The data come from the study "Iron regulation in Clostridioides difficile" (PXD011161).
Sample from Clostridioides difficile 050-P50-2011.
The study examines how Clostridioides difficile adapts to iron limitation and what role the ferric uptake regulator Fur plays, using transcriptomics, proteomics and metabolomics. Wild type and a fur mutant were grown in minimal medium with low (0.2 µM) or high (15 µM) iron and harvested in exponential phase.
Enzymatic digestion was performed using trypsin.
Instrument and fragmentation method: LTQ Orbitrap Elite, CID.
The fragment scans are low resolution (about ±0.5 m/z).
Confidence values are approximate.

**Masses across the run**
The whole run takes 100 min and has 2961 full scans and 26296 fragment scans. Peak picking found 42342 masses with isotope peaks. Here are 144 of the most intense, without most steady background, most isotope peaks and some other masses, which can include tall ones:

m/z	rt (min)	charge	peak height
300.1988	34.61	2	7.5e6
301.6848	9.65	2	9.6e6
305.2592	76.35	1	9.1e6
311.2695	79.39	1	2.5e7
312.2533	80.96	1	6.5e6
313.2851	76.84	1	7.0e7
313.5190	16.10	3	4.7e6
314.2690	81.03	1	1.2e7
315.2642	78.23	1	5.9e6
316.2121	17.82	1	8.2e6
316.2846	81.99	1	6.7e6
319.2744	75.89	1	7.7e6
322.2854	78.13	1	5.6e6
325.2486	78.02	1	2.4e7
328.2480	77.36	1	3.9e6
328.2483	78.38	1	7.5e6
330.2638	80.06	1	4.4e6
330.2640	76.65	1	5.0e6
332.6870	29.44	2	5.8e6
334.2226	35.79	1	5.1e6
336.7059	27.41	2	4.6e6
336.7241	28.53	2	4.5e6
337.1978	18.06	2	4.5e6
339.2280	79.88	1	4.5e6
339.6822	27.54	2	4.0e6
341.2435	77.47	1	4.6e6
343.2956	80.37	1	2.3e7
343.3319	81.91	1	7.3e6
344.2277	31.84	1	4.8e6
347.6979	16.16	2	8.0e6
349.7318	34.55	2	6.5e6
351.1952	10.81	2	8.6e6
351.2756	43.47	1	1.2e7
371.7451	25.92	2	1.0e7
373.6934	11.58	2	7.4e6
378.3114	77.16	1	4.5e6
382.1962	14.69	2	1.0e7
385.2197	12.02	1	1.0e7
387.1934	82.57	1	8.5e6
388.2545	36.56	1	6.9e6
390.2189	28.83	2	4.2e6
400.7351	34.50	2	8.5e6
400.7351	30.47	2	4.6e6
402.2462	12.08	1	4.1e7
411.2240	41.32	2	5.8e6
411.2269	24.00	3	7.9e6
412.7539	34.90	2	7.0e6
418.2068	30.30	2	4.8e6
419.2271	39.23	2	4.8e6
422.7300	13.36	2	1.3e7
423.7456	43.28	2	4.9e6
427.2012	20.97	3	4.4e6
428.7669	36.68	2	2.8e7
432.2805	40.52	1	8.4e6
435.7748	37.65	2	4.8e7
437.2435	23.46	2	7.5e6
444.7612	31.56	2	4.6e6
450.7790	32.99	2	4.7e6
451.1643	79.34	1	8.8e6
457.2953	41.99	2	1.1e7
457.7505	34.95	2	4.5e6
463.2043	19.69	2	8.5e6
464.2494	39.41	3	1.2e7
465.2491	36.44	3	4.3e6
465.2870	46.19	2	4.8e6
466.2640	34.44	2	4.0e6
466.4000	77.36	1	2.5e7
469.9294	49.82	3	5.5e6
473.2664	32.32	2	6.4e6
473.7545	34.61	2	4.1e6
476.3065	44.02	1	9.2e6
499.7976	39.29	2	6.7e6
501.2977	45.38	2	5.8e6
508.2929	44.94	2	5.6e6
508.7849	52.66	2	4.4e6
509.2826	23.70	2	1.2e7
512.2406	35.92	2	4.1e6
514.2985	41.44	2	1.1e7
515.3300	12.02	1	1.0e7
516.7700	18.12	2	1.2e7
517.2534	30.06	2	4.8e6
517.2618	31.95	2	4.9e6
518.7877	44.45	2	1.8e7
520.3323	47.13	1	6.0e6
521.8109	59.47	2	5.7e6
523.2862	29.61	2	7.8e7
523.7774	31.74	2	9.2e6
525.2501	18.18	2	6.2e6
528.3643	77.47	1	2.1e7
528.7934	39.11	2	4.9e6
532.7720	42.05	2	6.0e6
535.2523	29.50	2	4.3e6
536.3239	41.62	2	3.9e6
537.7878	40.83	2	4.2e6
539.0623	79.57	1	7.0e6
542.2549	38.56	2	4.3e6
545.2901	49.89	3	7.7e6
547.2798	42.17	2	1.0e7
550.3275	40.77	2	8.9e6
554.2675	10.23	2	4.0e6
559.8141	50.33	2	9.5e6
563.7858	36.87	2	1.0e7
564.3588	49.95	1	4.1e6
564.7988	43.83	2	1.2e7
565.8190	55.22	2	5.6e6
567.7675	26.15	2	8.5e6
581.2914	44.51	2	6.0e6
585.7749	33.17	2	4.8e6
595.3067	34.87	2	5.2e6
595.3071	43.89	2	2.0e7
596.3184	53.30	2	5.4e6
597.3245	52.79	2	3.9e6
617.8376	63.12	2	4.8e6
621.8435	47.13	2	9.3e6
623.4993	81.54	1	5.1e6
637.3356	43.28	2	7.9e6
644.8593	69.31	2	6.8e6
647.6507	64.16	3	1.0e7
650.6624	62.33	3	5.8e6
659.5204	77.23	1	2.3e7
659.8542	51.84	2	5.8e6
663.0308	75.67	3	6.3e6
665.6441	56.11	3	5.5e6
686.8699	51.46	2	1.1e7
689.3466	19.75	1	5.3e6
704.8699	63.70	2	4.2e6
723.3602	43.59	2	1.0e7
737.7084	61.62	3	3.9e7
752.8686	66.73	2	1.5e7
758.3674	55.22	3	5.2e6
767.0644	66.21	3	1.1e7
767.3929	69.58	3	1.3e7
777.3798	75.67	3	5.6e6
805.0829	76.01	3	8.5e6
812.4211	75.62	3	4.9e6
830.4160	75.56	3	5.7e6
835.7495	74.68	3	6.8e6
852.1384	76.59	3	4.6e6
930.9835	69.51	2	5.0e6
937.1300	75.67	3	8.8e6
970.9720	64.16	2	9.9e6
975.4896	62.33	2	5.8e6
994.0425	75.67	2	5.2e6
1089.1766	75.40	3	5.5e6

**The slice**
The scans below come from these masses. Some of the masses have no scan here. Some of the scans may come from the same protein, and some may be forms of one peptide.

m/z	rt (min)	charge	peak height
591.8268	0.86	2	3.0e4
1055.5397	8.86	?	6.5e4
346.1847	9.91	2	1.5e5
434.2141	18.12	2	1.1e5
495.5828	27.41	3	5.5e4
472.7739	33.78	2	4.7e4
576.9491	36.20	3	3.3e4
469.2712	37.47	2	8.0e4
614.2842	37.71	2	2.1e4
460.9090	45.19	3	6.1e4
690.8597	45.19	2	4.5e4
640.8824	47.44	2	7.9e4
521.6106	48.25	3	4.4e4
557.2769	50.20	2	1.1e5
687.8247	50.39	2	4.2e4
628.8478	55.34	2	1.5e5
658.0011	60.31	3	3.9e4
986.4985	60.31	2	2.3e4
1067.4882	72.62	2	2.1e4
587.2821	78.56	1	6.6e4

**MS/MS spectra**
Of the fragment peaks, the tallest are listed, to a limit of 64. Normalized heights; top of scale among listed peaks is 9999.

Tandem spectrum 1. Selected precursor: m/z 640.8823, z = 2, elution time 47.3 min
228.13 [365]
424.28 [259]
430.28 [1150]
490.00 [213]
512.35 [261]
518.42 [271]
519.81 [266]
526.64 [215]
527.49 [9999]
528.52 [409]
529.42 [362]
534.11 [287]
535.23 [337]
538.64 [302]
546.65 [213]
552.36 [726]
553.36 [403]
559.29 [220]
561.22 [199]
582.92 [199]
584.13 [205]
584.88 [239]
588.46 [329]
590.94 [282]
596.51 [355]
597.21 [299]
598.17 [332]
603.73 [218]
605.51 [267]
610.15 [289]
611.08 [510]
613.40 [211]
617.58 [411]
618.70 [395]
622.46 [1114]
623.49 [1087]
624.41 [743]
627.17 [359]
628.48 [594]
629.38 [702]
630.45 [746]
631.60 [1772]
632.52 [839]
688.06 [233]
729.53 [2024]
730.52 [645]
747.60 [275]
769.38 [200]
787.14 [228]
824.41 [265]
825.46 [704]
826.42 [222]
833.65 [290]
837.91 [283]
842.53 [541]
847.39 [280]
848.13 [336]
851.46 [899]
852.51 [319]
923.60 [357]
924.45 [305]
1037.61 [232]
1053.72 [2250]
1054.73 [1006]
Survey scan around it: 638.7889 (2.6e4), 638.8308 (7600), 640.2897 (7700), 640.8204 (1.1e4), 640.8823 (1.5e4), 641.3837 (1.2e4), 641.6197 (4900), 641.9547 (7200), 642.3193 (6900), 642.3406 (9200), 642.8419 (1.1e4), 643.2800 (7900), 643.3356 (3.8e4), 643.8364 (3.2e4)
Fragment annotation: {"228.13": "b2", "430.28": "y4", "512.35": "y5-NH3", "527.49": "y10 2+", "535.23": "b5-NH3", "552.36": "b5", "613.40": "y6-NH3", "630.45": "y6", "631.60": "p-H2O 2+", "729.53": "y7", "730.52": "y7 M+1", "842.53": "y8", "851.46": "b8", "852.51": "b8 M+1", "1053.72": "y10", "1054.73": "y10 M+1"}
Likeliest peptide: LNPNIVTVPVSK [high, 99%]

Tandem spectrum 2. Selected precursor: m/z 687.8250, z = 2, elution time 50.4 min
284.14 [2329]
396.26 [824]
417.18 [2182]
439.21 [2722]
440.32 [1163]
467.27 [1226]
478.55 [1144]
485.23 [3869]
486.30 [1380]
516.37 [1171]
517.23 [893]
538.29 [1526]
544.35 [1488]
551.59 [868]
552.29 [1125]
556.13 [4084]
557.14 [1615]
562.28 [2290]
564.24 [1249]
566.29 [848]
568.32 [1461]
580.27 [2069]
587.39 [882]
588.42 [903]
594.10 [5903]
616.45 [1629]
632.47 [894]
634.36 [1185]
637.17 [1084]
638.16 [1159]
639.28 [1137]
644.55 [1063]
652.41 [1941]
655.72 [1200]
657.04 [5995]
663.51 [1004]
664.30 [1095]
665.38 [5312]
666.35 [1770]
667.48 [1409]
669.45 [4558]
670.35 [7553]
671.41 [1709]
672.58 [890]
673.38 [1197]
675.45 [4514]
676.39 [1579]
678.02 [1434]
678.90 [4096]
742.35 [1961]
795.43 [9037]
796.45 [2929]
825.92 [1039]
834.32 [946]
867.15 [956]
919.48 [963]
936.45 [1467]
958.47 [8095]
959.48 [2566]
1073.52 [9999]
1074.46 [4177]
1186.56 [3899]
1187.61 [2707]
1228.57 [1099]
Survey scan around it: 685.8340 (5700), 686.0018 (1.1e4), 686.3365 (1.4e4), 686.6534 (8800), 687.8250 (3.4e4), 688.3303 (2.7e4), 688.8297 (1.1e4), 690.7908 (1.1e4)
Fragment annotation: {"284.14": "b3-H2O", "417.18": "b4", "439.21": "y3", "552.29": "a5", "562.28": "b5-H2O", "568.32": "y4", "580.27": "b5", "594.10": "y9 2+", "664.30": "y5-H2O", "678.90": "p-H2O 2+", "795.43": "y6", "796.45": "y6 M+1", "919.48": "b8-NH3", "936.45": "b8", "958.47": "y7", "959.48": "y7 M+1", "1073.52": "y8", "1074.46": "y8 M+1", "1186.56": "y9", "1187.61": "y9 M+1", "1228.57": "b10"}
Likeliest peptide: TSLDYINEYEK [high, 99%]

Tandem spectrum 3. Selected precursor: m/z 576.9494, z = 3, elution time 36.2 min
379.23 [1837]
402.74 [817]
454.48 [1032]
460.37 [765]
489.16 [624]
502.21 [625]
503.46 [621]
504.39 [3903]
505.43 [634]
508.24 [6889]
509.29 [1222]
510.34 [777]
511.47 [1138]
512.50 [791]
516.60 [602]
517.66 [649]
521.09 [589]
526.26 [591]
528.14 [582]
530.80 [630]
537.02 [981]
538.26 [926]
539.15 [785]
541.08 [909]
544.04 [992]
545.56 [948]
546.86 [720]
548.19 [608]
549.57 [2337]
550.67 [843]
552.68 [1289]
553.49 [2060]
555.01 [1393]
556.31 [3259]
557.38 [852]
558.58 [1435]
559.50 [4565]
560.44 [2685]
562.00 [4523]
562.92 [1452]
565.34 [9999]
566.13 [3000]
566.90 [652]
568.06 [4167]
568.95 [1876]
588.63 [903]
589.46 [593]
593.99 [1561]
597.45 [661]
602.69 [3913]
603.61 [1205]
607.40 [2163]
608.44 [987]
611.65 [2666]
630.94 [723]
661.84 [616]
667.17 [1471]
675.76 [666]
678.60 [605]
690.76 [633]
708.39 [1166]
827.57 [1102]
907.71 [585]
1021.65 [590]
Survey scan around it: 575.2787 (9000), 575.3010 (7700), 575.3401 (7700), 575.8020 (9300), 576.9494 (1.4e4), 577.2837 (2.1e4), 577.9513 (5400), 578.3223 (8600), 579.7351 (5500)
Fragment annotation: {"379.23": "y3", "402.74": "y7-H2O 2+", "454.48": "b8 2+", "508.24": "y4", "509.29": "y4 M+1", "511.47": "b9 2+", "526.26": "y9 2+", "562.00": "b10 2+", "565.34": "b5", "607.40": "y5", "608.44": "y5 M+1", "611.65": "b11 2+", "708.39": "y6", "1021.65": "b9"}
Likeliest peptide: VTHINLNDNTVEGM[Oxidation]R [high, 99%]

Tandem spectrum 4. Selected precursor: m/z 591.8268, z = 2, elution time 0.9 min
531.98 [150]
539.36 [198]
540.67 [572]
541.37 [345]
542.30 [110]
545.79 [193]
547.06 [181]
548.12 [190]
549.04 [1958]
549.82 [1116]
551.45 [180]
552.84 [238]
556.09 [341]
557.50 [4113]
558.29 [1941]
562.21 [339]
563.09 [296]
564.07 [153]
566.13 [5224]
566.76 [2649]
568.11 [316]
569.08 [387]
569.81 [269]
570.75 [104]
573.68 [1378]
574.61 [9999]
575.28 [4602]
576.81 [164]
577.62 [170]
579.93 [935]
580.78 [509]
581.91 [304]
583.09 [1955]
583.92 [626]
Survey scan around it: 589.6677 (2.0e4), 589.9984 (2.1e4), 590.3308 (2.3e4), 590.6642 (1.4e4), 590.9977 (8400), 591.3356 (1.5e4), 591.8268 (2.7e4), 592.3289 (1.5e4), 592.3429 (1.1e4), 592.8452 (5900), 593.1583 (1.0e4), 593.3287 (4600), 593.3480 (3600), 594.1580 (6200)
Fragment annotation: {"574.61": "y5", "583.09": "p-H2O 2+"}
Likeliest peptide: TSLLHGKPSDK [low, 60%]

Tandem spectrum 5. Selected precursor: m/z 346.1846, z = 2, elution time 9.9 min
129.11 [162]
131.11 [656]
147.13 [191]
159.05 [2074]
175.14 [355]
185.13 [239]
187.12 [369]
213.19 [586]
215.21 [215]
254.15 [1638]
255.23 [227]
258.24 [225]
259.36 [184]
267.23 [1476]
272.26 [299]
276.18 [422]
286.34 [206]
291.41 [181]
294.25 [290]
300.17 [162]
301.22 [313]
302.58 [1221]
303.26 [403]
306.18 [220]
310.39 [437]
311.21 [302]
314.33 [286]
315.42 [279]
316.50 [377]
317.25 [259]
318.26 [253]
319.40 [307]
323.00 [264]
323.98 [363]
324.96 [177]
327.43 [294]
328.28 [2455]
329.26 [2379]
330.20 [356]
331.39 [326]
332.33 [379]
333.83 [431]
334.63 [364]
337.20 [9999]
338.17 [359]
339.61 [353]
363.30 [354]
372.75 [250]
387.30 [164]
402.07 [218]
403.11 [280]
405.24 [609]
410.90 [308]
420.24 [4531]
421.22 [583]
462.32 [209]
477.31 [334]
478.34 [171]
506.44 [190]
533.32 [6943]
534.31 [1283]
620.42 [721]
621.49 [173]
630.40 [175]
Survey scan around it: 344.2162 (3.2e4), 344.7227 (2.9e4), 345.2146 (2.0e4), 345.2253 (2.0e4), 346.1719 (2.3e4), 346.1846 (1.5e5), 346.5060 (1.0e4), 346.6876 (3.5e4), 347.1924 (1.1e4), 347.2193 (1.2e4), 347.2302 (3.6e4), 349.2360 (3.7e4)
Fragment annotation: {"131.11": "a2", "147.13": "y1", "159.05": "b2", "254.15": "b3-H2O", "267.23": "y5 2+", "272.26": "b3", "276.18": "y2", "337.20": "p-H2O 2+", "363.30": "y3", "420.24": "y4", "421.22": "y4 M+1", "533.32": "y5", "534.31": "y5 M+1", "620.42": "y6", "621.49": "y6 M+1"}
Likeliest peptide: ASIGSEK [high, 99%]

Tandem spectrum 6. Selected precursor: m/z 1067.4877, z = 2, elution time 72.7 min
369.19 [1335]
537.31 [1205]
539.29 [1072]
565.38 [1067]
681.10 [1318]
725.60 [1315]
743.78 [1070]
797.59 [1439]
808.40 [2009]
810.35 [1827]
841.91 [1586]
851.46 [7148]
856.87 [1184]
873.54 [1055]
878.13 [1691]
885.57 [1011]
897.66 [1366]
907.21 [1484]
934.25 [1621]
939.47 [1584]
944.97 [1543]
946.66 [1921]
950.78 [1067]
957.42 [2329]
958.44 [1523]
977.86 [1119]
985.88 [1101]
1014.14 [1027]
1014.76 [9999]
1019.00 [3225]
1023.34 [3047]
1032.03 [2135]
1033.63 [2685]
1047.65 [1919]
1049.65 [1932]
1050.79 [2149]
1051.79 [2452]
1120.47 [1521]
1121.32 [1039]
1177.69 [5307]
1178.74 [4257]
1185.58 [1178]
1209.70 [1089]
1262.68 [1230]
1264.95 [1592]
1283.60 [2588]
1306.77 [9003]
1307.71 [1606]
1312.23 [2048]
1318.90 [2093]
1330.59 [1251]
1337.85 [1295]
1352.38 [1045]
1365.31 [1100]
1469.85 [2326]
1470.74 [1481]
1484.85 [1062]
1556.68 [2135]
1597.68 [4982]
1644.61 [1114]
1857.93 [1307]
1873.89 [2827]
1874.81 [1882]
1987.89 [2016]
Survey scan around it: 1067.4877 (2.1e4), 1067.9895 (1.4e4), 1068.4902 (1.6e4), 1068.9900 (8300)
Fragment annotation: {"537.31": "y4", "810.35": "b7-H2O", "851.46": "y7", "939.47": "b8-H2O", "957.42": "b8", "958.44": "b8 M+1", "1014.76": "y8", "1120.47": "b9", "1121.32": "b9 M+1", "1177.69": "y9", "1178.74": "y9 M+1", "1283.60": "b10", "1306.77": "y10", "1307.71": "y10 M+1", "1469.85": "y11", "1470.74": "y11 M+1", "1556.68": "y12", "1597.68": "b13", "1873.89": "y15", "1987.89": "b16"}
Likeliest peptide: IFDDSSYEYYSNLNYLK [high, 99%]

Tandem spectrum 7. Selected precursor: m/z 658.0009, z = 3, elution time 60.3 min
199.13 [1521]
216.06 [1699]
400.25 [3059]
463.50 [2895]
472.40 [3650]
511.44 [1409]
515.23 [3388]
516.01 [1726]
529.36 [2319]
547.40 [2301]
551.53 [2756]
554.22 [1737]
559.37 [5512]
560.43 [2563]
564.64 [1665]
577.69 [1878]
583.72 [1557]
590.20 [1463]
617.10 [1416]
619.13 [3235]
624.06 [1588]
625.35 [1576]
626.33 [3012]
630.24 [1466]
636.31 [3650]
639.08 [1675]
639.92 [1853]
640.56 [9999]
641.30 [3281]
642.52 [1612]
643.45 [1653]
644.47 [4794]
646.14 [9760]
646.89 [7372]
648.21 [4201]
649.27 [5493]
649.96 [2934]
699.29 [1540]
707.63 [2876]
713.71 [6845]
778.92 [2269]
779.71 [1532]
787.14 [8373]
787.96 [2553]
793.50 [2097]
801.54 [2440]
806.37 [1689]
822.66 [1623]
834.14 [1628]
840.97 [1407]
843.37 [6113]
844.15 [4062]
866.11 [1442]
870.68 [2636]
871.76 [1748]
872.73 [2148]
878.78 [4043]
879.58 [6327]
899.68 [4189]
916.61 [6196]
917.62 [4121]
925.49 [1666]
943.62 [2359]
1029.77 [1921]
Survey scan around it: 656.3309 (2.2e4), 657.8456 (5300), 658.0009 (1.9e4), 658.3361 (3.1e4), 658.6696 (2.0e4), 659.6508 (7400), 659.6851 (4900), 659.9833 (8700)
Fragment annotation: {"199.13": "b2-NH3", "216.06": "b2", "400.25": "b4", "463.50": "b9-H2O 2+", "472.40": "b9 2+", "515.23": "y9 2+", "547.40": "b5", "559.37": "y5", "560.43": "y5 M+1", "643.45": "b12 2+ or b6-H2O", "707.63": "b13 2+", "713.71": "y13 2+", "787.14": "y14 2+", "793.50": "b15 2+", "801.54": "y7", "834.14": "b16-H2O 2+", "843.37": "y15 2+ or b16 2+", "878.78": "y16 2+", "899.68": "b17 2+", "916.61": "y8", "917.62": "y8 M+1", "925.49": "b9-H2O", "943.62": "b9", "1029.77": "y9"}
Likeliest peptide: NTAIFNPNAIDNQGDVLR [high, 99%]

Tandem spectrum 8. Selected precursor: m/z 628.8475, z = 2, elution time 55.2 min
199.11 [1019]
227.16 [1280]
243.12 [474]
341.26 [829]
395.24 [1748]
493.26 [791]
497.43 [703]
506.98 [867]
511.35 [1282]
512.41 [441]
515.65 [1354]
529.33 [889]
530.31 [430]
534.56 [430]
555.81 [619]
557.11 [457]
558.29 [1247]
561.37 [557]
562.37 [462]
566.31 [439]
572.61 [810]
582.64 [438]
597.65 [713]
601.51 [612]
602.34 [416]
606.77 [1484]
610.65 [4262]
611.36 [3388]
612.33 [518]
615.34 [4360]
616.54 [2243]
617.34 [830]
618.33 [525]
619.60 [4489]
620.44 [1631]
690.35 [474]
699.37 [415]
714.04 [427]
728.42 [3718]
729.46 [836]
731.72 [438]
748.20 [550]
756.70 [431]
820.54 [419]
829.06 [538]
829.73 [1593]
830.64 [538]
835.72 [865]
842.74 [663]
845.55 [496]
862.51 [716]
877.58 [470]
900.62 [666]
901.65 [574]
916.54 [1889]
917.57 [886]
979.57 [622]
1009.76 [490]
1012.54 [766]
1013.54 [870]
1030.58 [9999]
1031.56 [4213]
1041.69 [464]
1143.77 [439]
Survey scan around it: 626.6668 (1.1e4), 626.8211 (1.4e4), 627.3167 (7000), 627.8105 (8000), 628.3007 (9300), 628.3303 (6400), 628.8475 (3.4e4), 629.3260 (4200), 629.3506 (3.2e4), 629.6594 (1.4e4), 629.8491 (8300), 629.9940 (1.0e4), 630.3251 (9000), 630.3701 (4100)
Fragment annotation: {"199.11": "a2", "227.16": "b2", "341.26": "b3", "395.24": "y3", "506.98": "y9-H2O 2+", "511.35": "b5-H2O", "515.65": "y9 2+", "529.33": "b5", "558.29": "y4", "572.61": "y10 2+", "615.34": "y5", "619.60": "p-H2O 2+", "699.37": "b7", "728.42": "y6", "729.46": "y6 M+1", "845.55": "b8-NH3", "862.51": "b8", "916.54": "y8", "917.57": "y8 M+1", "1012.54": "y9-H2O", "1013.54": "y9-NH3", "1030.58": "y9", "1031.56": "y9 M+1", "1143.77": "y10"}
Likeliest peptide: IINSTLGYFTK [high, 99%]

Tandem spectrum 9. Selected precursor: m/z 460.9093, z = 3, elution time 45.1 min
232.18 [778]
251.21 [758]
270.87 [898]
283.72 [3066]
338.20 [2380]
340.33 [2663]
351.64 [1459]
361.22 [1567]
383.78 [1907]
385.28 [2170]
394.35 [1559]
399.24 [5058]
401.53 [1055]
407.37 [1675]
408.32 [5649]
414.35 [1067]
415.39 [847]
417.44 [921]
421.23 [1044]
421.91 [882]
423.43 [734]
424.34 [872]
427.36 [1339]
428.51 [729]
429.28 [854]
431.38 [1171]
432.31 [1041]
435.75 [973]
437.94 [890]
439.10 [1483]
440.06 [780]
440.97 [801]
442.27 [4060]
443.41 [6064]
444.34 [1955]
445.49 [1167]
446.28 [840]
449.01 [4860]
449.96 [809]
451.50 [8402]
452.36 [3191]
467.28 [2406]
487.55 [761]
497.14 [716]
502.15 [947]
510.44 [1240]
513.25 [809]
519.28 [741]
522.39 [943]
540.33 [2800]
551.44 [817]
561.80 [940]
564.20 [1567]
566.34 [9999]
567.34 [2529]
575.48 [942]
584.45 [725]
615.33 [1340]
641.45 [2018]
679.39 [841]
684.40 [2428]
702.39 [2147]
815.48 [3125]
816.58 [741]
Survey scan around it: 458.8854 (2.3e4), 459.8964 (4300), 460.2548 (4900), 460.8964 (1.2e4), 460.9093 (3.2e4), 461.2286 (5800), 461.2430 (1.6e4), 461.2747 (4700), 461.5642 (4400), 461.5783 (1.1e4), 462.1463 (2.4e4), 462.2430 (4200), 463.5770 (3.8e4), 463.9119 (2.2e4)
Fragment annotation: {"283.72": "y4 2+", "338.20": "y2", "340.33": "y5 2+", "351.64": "b6 2+", "383.78": "y6 2+", "399.24": "b7-H2O 2+", "408.32": "b7 2+", "449.01": "b8-H2O 2+", "467.28": "y3", "522.39": "b9 2+", "566.34": "y4", "567.34": "y4 M+1", "615.33": "b5", "679.39": "y5", "684.40": "b6-H2O", "702.39": "b6", "815.48": "b7", "816.58": "b7 M+1"}
Likeliest peptide: SREELSIVEYR [high, 99%]

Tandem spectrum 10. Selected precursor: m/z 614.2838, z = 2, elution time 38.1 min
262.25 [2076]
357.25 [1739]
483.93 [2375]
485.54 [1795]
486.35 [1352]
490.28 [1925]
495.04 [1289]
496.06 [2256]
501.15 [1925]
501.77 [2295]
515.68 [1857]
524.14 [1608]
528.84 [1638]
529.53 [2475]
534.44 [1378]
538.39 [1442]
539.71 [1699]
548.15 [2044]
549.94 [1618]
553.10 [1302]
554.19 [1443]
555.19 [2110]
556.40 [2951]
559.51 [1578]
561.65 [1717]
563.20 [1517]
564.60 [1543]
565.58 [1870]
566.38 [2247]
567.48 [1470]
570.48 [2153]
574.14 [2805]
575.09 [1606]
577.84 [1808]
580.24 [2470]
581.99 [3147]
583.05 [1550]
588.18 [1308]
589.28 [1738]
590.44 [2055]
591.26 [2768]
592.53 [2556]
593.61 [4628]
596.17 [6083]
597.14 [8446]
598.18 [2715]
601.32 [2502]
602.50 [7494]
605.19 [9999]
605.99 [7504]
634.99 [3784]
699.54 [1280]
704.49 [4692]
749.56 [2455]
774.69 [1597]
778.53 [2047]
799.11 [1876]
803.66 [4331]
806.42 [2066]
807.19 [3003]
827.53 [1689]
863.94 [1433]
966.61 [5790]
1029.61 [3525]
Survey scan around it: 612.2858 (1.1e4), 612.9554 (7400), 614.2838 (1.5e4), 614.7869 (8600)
Fragment annotation: {"262.25": "b2", "483.93": "y8 2+", "524.14": "b4", "590.44": "y5", "605.19": "p-H2O 2+", "704.49": "y6", "803.66": "y7", "966.61": "y8"}
Likeliest peptide: NM[Oxidation]YVNMNVAR [fairly high, 90%]

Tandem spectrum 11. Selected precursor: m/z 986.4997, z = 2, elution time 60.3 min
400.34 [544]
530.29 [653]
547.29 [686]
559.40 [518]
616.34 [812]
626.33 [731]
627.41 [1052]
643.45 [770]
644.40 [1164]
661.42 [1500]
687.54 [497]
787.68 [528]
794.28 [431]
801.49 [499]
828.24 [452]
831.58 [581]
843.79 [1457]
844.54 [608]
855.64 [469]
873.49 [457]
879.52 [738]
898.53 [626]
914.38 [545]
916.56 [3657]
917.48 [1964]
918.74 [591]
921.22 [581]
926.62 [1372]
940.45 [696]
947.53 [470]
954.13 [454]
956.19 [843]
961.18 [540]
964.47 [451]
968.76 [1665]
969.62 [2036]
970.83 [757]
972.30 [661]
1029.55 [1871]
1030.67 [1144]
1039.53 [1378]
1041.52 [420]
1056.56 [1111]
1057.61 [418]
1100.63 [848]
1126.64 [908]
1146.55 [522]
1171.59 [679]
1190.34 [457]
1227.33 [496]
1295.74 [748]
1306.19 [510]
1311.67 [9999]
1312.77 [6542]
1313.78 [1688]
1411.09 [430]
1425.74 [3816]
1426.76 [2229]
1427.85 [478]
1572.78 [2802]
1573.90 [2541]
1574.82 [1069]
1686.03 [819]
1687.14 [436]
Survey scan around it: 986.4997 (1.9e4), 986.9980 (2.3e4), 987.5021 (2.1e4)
The same neutral mass as scan 7, at another charge and at about the same time. The peaks in common include scan 7's b4, b5, y5, y7, y8 and y9.
Fragment annotation: {"400.34": "b4", "530.29": "b5-NH3", "547.29": "b5", "559.40": "y5", "643.45": "b6-H2O", "644.40": "b6-NH3", "661.42": "b6", "687.54": "y6", "801.49": "y7", "843.79": "y15 2+", "898.53": "y8-H2O", "916.56": "y8", "917.48": "y8 M+1", "1029.55": "y9", "1030.67": "y9 M+1", "1039.53": "b10-NH3", "1056.56": "b10", "1057.61": "b10 M+1", "1100.63": "y10", "1171.59": "b11", "1311.67": "y12", "1312.77": "y12 M+1", "1425.74": "y13", "1426.76": "y13 M+1", "1572.78": "y14", "1573.90": "y14 M+1", "1686.03": "y15", "1687.14": "y15 M+1"}
Likeliest peptide: NTAIFNPNAIDNQGDVLR [high, 99%]

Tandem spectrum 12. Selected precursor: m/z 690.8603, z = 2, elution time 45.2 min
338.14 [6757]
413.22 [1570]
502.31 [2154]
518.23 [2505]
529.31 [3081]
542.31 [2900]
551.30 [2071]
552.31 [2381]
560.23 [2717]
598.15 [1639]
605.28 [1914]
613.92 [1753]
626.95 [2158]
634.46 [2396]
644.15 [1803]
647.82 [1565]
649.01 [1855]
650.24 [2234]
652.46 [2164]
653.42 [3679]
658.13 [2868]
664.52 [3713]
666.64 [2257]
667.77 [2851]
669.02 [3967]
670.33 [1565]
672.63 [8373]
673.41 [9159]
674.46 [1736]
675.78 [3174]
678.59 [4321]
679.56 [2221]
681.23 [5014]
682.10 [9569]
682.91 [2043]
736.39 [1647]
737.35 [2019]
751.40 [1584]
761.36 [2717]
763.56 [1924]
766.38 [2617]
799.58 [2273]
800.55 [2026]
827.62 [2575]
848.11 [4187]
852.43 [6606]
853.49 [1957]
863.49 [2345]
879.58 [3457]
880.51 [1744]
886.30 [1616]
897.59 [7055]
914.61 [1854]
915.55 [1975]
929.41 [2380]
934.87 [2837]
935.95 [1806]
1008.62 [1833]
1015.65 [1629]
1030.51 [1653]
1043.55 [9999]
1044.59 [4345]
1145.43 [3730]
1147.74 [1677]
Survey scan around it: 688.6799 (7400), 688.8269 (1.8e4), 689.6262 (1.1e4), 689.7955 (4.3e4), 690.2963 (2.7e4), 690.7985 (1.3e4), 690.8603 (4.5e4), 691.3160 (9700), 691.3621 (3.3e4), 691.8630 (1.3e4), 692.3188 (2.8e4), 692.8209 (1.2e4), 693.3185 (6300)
Fragment annotation: {"338.14": "y2", "502.31": "b4", "682.10": "p-H2O 2+", "766.38": "y6", "879.58": "y7", "880.51": "y7 M+1", "914.61": "b8", "1008.62": "y8", "1043.55": "b9", "1044.59": "b9 M+1"}
Likeliest peptide: SREELSIVEYR [high, 98%]

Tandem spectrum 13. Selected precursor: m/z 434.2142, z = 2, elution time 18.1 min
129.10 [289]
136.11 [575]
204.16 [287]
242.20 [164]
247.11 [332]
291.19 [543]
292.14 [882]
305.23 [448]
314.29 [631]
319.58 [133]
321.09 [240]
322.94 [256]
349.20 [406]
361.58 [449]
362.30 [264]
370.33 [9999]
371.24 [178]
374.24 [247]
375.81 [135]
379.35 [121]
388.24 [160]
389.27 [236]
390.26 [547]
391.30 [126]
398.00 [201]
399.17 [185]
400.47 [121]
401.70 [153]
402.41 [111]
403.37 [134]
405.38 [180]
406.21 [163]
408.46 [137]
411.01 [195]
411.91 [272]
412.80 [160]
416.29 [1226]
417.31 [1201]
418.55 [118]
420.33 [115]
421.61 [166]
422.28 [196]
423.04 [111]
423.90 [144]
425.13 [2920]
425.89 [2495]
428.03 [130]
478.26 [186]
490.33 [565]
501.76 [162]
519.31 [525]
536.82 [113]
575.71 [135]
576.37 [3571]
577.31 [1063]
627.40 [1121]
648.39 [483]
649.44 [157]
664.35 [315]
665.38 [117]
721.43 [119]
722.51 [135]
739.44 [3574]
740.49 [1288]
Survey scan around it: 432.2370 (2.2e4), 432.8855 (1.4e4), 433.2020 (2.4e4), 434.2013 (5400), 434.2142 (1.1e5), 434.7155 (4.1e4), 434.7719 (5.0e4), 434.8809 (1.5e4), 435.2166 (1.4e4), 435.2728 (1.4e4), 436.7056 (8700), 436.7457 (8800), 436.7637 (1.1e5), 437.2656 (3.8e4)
Fragment annotation: {"136.11": "immonium Y", "204.16": "y2", "291.19": "y3", "292.14": "b3", "349.20": "b4", "370.33": "y7 2+", "390.26": "y4", "391.30": "y4 M+1", "425.13": "p-H2O 2+", "519.31": "y5", "576.37": "y6", "577.31": "b6", "664.35": "b7", "665.38": "b7 M+1", "739.44": "y7", "740.49": "y7 M+1"}
Likeliest peptide: GAYGEVSGK [high, 99%]

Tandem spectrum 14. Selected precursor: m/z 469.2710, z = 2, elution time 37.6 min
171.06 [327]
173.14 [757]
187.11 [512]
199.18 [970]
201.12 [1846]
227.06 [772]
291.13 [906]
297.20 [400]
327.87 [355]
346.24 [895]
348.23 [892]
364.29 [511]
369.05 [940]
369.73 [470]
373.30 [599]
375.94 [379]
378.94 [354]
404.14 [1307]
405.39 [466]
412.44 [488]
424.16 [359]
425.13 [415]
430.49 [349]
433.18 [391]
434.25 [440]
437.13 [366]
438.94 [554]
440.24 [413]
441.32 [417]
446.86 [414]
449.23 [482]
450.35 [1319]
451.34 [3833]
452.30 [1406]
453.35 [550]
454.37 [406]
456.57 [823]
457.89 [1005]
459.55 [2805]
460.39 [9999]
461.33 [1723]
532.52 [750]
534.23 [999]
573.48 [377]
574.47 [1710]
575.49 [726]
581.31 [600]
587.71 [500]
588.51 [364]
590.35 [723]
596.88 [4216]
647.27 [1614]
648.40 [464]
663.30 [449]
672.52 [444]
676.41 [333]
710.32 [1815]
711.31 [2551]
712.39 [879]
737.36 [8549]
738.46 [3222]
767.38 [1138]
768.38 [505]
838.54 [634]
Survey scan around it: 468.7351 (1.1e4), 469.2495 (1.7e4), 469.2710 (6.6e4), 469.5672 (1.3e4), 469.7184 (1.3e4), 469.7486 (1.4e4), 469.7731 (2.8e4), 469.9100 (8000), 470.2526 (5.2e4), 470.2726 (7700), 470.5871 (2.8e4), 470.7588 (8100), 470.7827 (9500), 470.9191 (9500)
Fragment annotation: {"173.14": "a2", "201.12": "b2", "291.13": "y3", "346.24": "b3-H2O", "348.23": "y4", "364.29": "b3", "460.39": "p-H2O 2+", "574.47": "y6", "575.49": "y6 M+1", "590.35": "b5", "647.27": "b6", "648.40": "b6 M+1", "737.36": "y7", "738.46": "y7 M+1", "838.54": "y8"}
Likeliest peptide: VTYIIGGSK [high, 99%]

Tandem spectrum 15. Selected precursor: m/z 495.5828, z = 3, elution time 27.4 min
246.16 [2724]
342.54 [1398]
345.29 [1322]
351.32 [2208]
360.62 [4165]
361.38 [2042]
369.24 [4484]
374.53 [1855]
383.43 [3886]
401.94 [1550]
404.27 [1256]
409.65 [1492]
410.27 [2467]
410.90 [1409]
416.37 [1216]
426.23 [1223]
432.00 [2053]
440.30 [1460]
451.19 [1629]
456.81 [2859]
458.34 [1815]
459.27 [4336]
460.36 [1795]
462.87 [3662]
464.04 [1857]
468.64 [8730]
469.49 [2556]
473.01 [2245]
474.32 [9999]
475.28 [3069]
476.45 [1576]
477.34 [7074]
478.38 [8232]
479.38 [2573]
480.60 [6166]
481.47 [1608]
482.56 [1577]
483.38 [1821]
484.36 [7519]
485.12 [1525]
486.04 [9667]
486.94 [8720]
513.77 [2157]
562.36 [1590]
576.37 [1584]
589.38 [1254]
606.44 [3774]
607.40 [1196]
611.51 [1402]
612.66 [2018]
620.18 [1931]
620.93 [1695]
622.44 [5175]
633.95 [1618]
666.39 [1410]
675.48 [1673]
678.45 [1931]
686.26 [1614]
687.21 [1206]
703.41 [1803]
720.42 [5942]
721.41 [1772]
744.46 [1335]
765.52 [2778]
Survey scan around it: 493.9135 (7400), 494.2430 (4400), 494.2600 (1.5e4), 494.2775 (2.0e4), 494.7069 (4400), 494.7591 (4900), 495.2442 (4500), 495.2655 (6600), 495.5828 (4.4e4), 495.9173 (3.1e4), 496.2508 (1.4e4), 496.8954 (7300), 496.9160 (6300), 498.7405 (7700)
Fragment annotation: {"246.16": "y2", "345.29": "y3", "360.62": "y6 2+", "383.43": "b6 2+", "410.27": "y7 2+", "440.30": "b7 2+", "459.27": "y4", "460.36": "y4 M+1", "513.77": "b8 2+", "606.44": "y5", "607.40": "y5 M+1", "622.44": "y10 2+", "666.39": "b5", "720.42": "y6", "721.41": "y6 M+1", "765.52": "b6"}
Likeliest peptide: LKNM[Oxidation]YVNM[Oxidation]NVAR [high, 99%]

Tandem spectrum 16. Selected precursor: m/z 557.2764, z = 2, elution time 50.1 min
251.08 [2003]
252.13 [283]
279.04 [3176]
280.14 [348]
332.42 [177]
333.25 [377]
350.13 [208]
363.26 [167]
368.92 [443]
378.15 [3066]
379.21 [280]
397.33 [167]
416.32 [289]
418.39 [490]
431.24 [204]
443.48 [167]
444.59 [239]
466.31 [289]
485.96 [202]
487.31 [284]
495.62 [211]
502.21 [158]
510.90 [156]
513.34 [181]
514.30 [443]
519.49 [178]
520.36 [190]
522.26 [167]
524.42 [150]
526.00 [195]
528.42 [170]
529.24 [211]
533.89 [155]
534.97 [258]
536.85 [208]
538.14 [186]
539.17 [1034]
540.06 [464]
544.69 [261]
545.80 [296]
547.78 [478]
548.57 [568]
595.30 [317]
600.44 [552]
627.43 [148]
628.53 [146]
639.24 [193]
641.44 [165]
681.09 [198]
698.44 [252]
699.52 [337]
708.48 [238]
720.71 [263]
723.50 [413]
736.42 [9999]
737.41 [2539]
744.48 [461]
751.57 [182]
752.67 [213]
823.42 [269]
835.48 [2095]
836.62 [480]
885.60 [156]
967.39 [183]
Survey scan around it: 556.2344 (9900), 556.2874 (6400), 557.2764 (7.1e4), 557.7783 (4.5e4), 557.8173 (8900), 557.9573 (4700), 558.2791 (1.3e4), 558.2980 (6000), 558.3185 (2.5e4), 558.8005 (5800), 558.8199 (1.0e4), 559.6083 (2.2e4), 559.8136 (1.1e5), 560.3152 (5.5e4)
Fragment annotation: {"251.08": "a2", "279.04": "b2", "350.13": "a3", "378.15": "b3", "379.21": "b3 M+1", "736.42": "y6", "737.41": "y6 M+1", "835.48": "y7", "836.62": "y7 M+1"}
Likeliest peptide: DYVPYITDK [high, 98%]

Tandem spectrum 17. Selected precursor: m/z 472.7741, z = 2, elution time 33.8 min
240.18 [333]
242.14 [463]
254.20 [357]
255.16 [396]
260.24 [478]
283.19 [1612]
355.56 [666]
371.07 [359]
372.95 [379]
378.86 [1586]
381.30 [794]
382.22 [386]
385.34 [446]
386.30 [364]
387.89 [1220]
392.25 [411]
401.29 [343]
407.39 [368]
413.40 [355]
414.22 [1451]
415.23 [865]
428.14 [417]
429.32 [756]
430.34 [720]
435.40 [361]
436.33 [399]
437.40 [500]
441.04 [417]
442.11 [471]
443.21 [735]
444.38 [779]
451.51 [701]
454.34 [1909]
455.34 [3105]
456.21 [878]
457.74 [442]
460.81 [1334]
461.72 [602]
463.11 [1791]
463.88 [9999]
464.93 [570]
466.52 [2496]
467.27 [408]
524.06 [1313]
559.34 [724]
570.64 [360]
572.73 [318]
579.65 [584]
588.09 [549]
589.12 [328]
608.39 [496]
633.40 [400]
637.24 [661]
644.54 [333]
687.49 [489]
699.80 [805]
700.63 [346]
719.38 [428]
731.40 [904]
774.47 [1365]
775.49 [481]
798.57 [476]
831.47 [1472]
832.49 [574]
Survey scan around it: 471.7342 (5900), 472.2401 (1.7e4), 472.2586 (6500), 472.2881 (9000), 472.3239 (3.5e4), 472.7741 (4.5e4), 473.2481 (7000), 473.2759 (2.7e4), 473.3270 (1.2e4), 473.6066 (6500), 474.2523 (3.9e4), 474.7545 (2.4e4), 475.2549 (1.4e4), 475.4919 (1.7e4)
Fragment annotation: {"240.18": "b3-H2O", "260.24": "y2", "378.86": "y7-H2O 2+", "387.89": "y7 2+", "463.88": "p-H2O 2+", "559.34": "y5", "687.49": "y6", "774.47": "y7", "775.49": "y7 M+1", "798.57": "b8", "831.47": "y8", "832.49": "y8 M+1"}
Likeliest peptide: LGSQEGILK [high, 99%]

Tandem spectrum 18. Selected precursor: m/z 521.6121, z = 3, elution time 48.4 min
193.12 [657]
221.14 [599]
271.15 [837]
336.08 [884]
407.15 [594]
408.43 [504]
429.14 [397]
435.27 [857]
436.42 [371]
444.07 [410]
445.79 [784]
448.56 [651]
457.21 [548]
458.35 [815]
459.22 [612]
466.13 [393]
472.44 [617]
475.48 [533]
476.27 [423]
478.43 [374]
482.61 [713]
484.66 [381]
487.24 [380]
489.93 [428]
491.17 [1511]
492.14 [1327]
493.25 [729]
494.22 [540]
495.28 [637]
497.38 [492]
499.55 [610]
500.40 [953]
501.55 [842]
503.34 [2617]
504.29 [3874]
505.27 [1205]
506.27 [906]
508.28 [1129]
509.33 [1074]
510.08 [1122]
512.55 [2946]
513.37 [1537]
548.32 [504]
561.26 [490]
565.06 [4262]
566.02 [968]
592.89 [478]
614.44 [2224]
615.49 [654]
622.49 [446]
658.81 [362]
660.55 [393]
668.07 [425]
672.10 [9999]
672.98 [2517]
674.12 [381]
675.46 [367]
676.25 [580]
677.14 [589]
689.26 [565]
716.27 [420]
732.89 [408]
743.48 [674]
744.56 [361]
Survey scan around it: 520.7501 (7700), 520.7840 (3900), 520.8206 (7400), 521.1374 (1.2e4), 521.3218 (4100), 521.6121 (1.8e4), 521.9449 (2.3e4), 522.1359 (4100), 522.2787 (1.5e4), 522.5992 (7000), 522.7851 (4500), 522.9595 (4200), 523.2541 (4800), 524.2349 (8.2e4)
Fragment annotation: {"193.12": "a2", "221.14": "b2", "271.15": "y2-NH3", "336.08": "b3", "435.27": "b4", "458.35": "y4", "508.28": "y9 2+", "548.32": "b5", "565.06": "y10 2+", "614.44": "y11 2+", "672.10": "y12 2+"}
Likeliest peptide: GYDVIEDGKQGIIR [fairly high, 90%]

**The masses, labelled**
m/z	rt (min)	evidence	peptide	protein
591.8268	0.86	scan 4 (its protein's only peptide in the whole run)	TSLLHGKPSDK (uncertain)	Aminopeptidase P family protein (A0A9P3TYF3), if the peptide is right (rests on one peptide)
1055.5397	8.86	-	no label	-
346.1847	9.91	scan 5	ASIGSEK	Filamentation induced by cAMP protein fic (A0AAX3GX72)
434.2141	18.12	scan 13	GAYGEVSGK	Oligopeptide transporter (A0AAX3H2B1)
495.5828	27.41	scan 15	LKNM[Oxidation]YVNM[Oxidation]NVAR	Filamentation induced by cAMP protein fic (A0AAX3GX72)
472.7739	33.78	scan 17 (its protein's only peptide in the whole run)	LGSQEGILK	murF (rests on one peptide)
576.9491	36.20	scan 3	VTHINLNDNTVEGM[Oxidation]R	pyrAA1
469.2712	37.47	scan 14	VTYIIGGSK	Oligopeptide transporter (A0AAX3H2B1)
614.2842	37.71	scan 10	NM[Oxidation]YVNMNVAR	Filamentation induced by cAMP protein fic (A0AAX3GX72)
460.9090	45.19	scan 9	SREELSIVEYR	Filamentation induced by cAMP protein fic (A0AAX3GX72)
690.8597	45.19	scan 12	SREELSIVEYR	Filamentation induced by cAMP protein fic (A0AAX3GX72)
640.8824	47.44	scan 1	LNPNIVTVPVSK	dppA
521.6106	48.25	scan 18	GYDVIEDGKQGIIR	rpsH
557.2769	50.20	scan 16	DYVPYITDK	Oligopeptide transporter (A0AAX3H2B1)
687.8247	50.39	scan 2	TSLDYINEYEK	Transmembrane sulfatase-domain protein (A0A381I5Q9)
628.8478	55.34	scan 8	IINSTLGYFTK	Filamentation induced by cAMP protein fic (A0AAX3GX72)
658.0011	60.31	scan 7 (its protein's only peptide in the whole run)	NTAIFNPNAIDNQGDVLR	Proline iminopeptidase (PIP), S33 family (Q187V8) (rests on one peptide)
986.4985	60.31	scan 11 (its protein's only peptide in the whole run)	NTAIFNPNAIDNQGDVLR	Proline iminopeptidase (PIP), S33 family (Q187V8) (rests on one peptide)
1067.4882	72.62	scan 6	IFDDSSYEYYSNLNYLK	Filamentation induced by cAMP protein fic (A0AAX3GX72)
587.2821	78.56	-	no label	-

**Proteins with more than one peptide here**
- Scans 5, 6, 8, 9, 10, 12 and 15: 6 peptides of Filamentation induced by cAMP protein fic (SAMEA1710456_00769, A0AAX3GX72). These scans cover residues 9-20, 83-93, 228-251 and 293-303 of its 346 residues.
- Scans 13, 14 and 16: 3 peptides of Oligopeptide transporter (SAMEA1710456_02802, A0AAX3H2B1). These scans cover residues 8-25 and 443-451 of its 643 residues.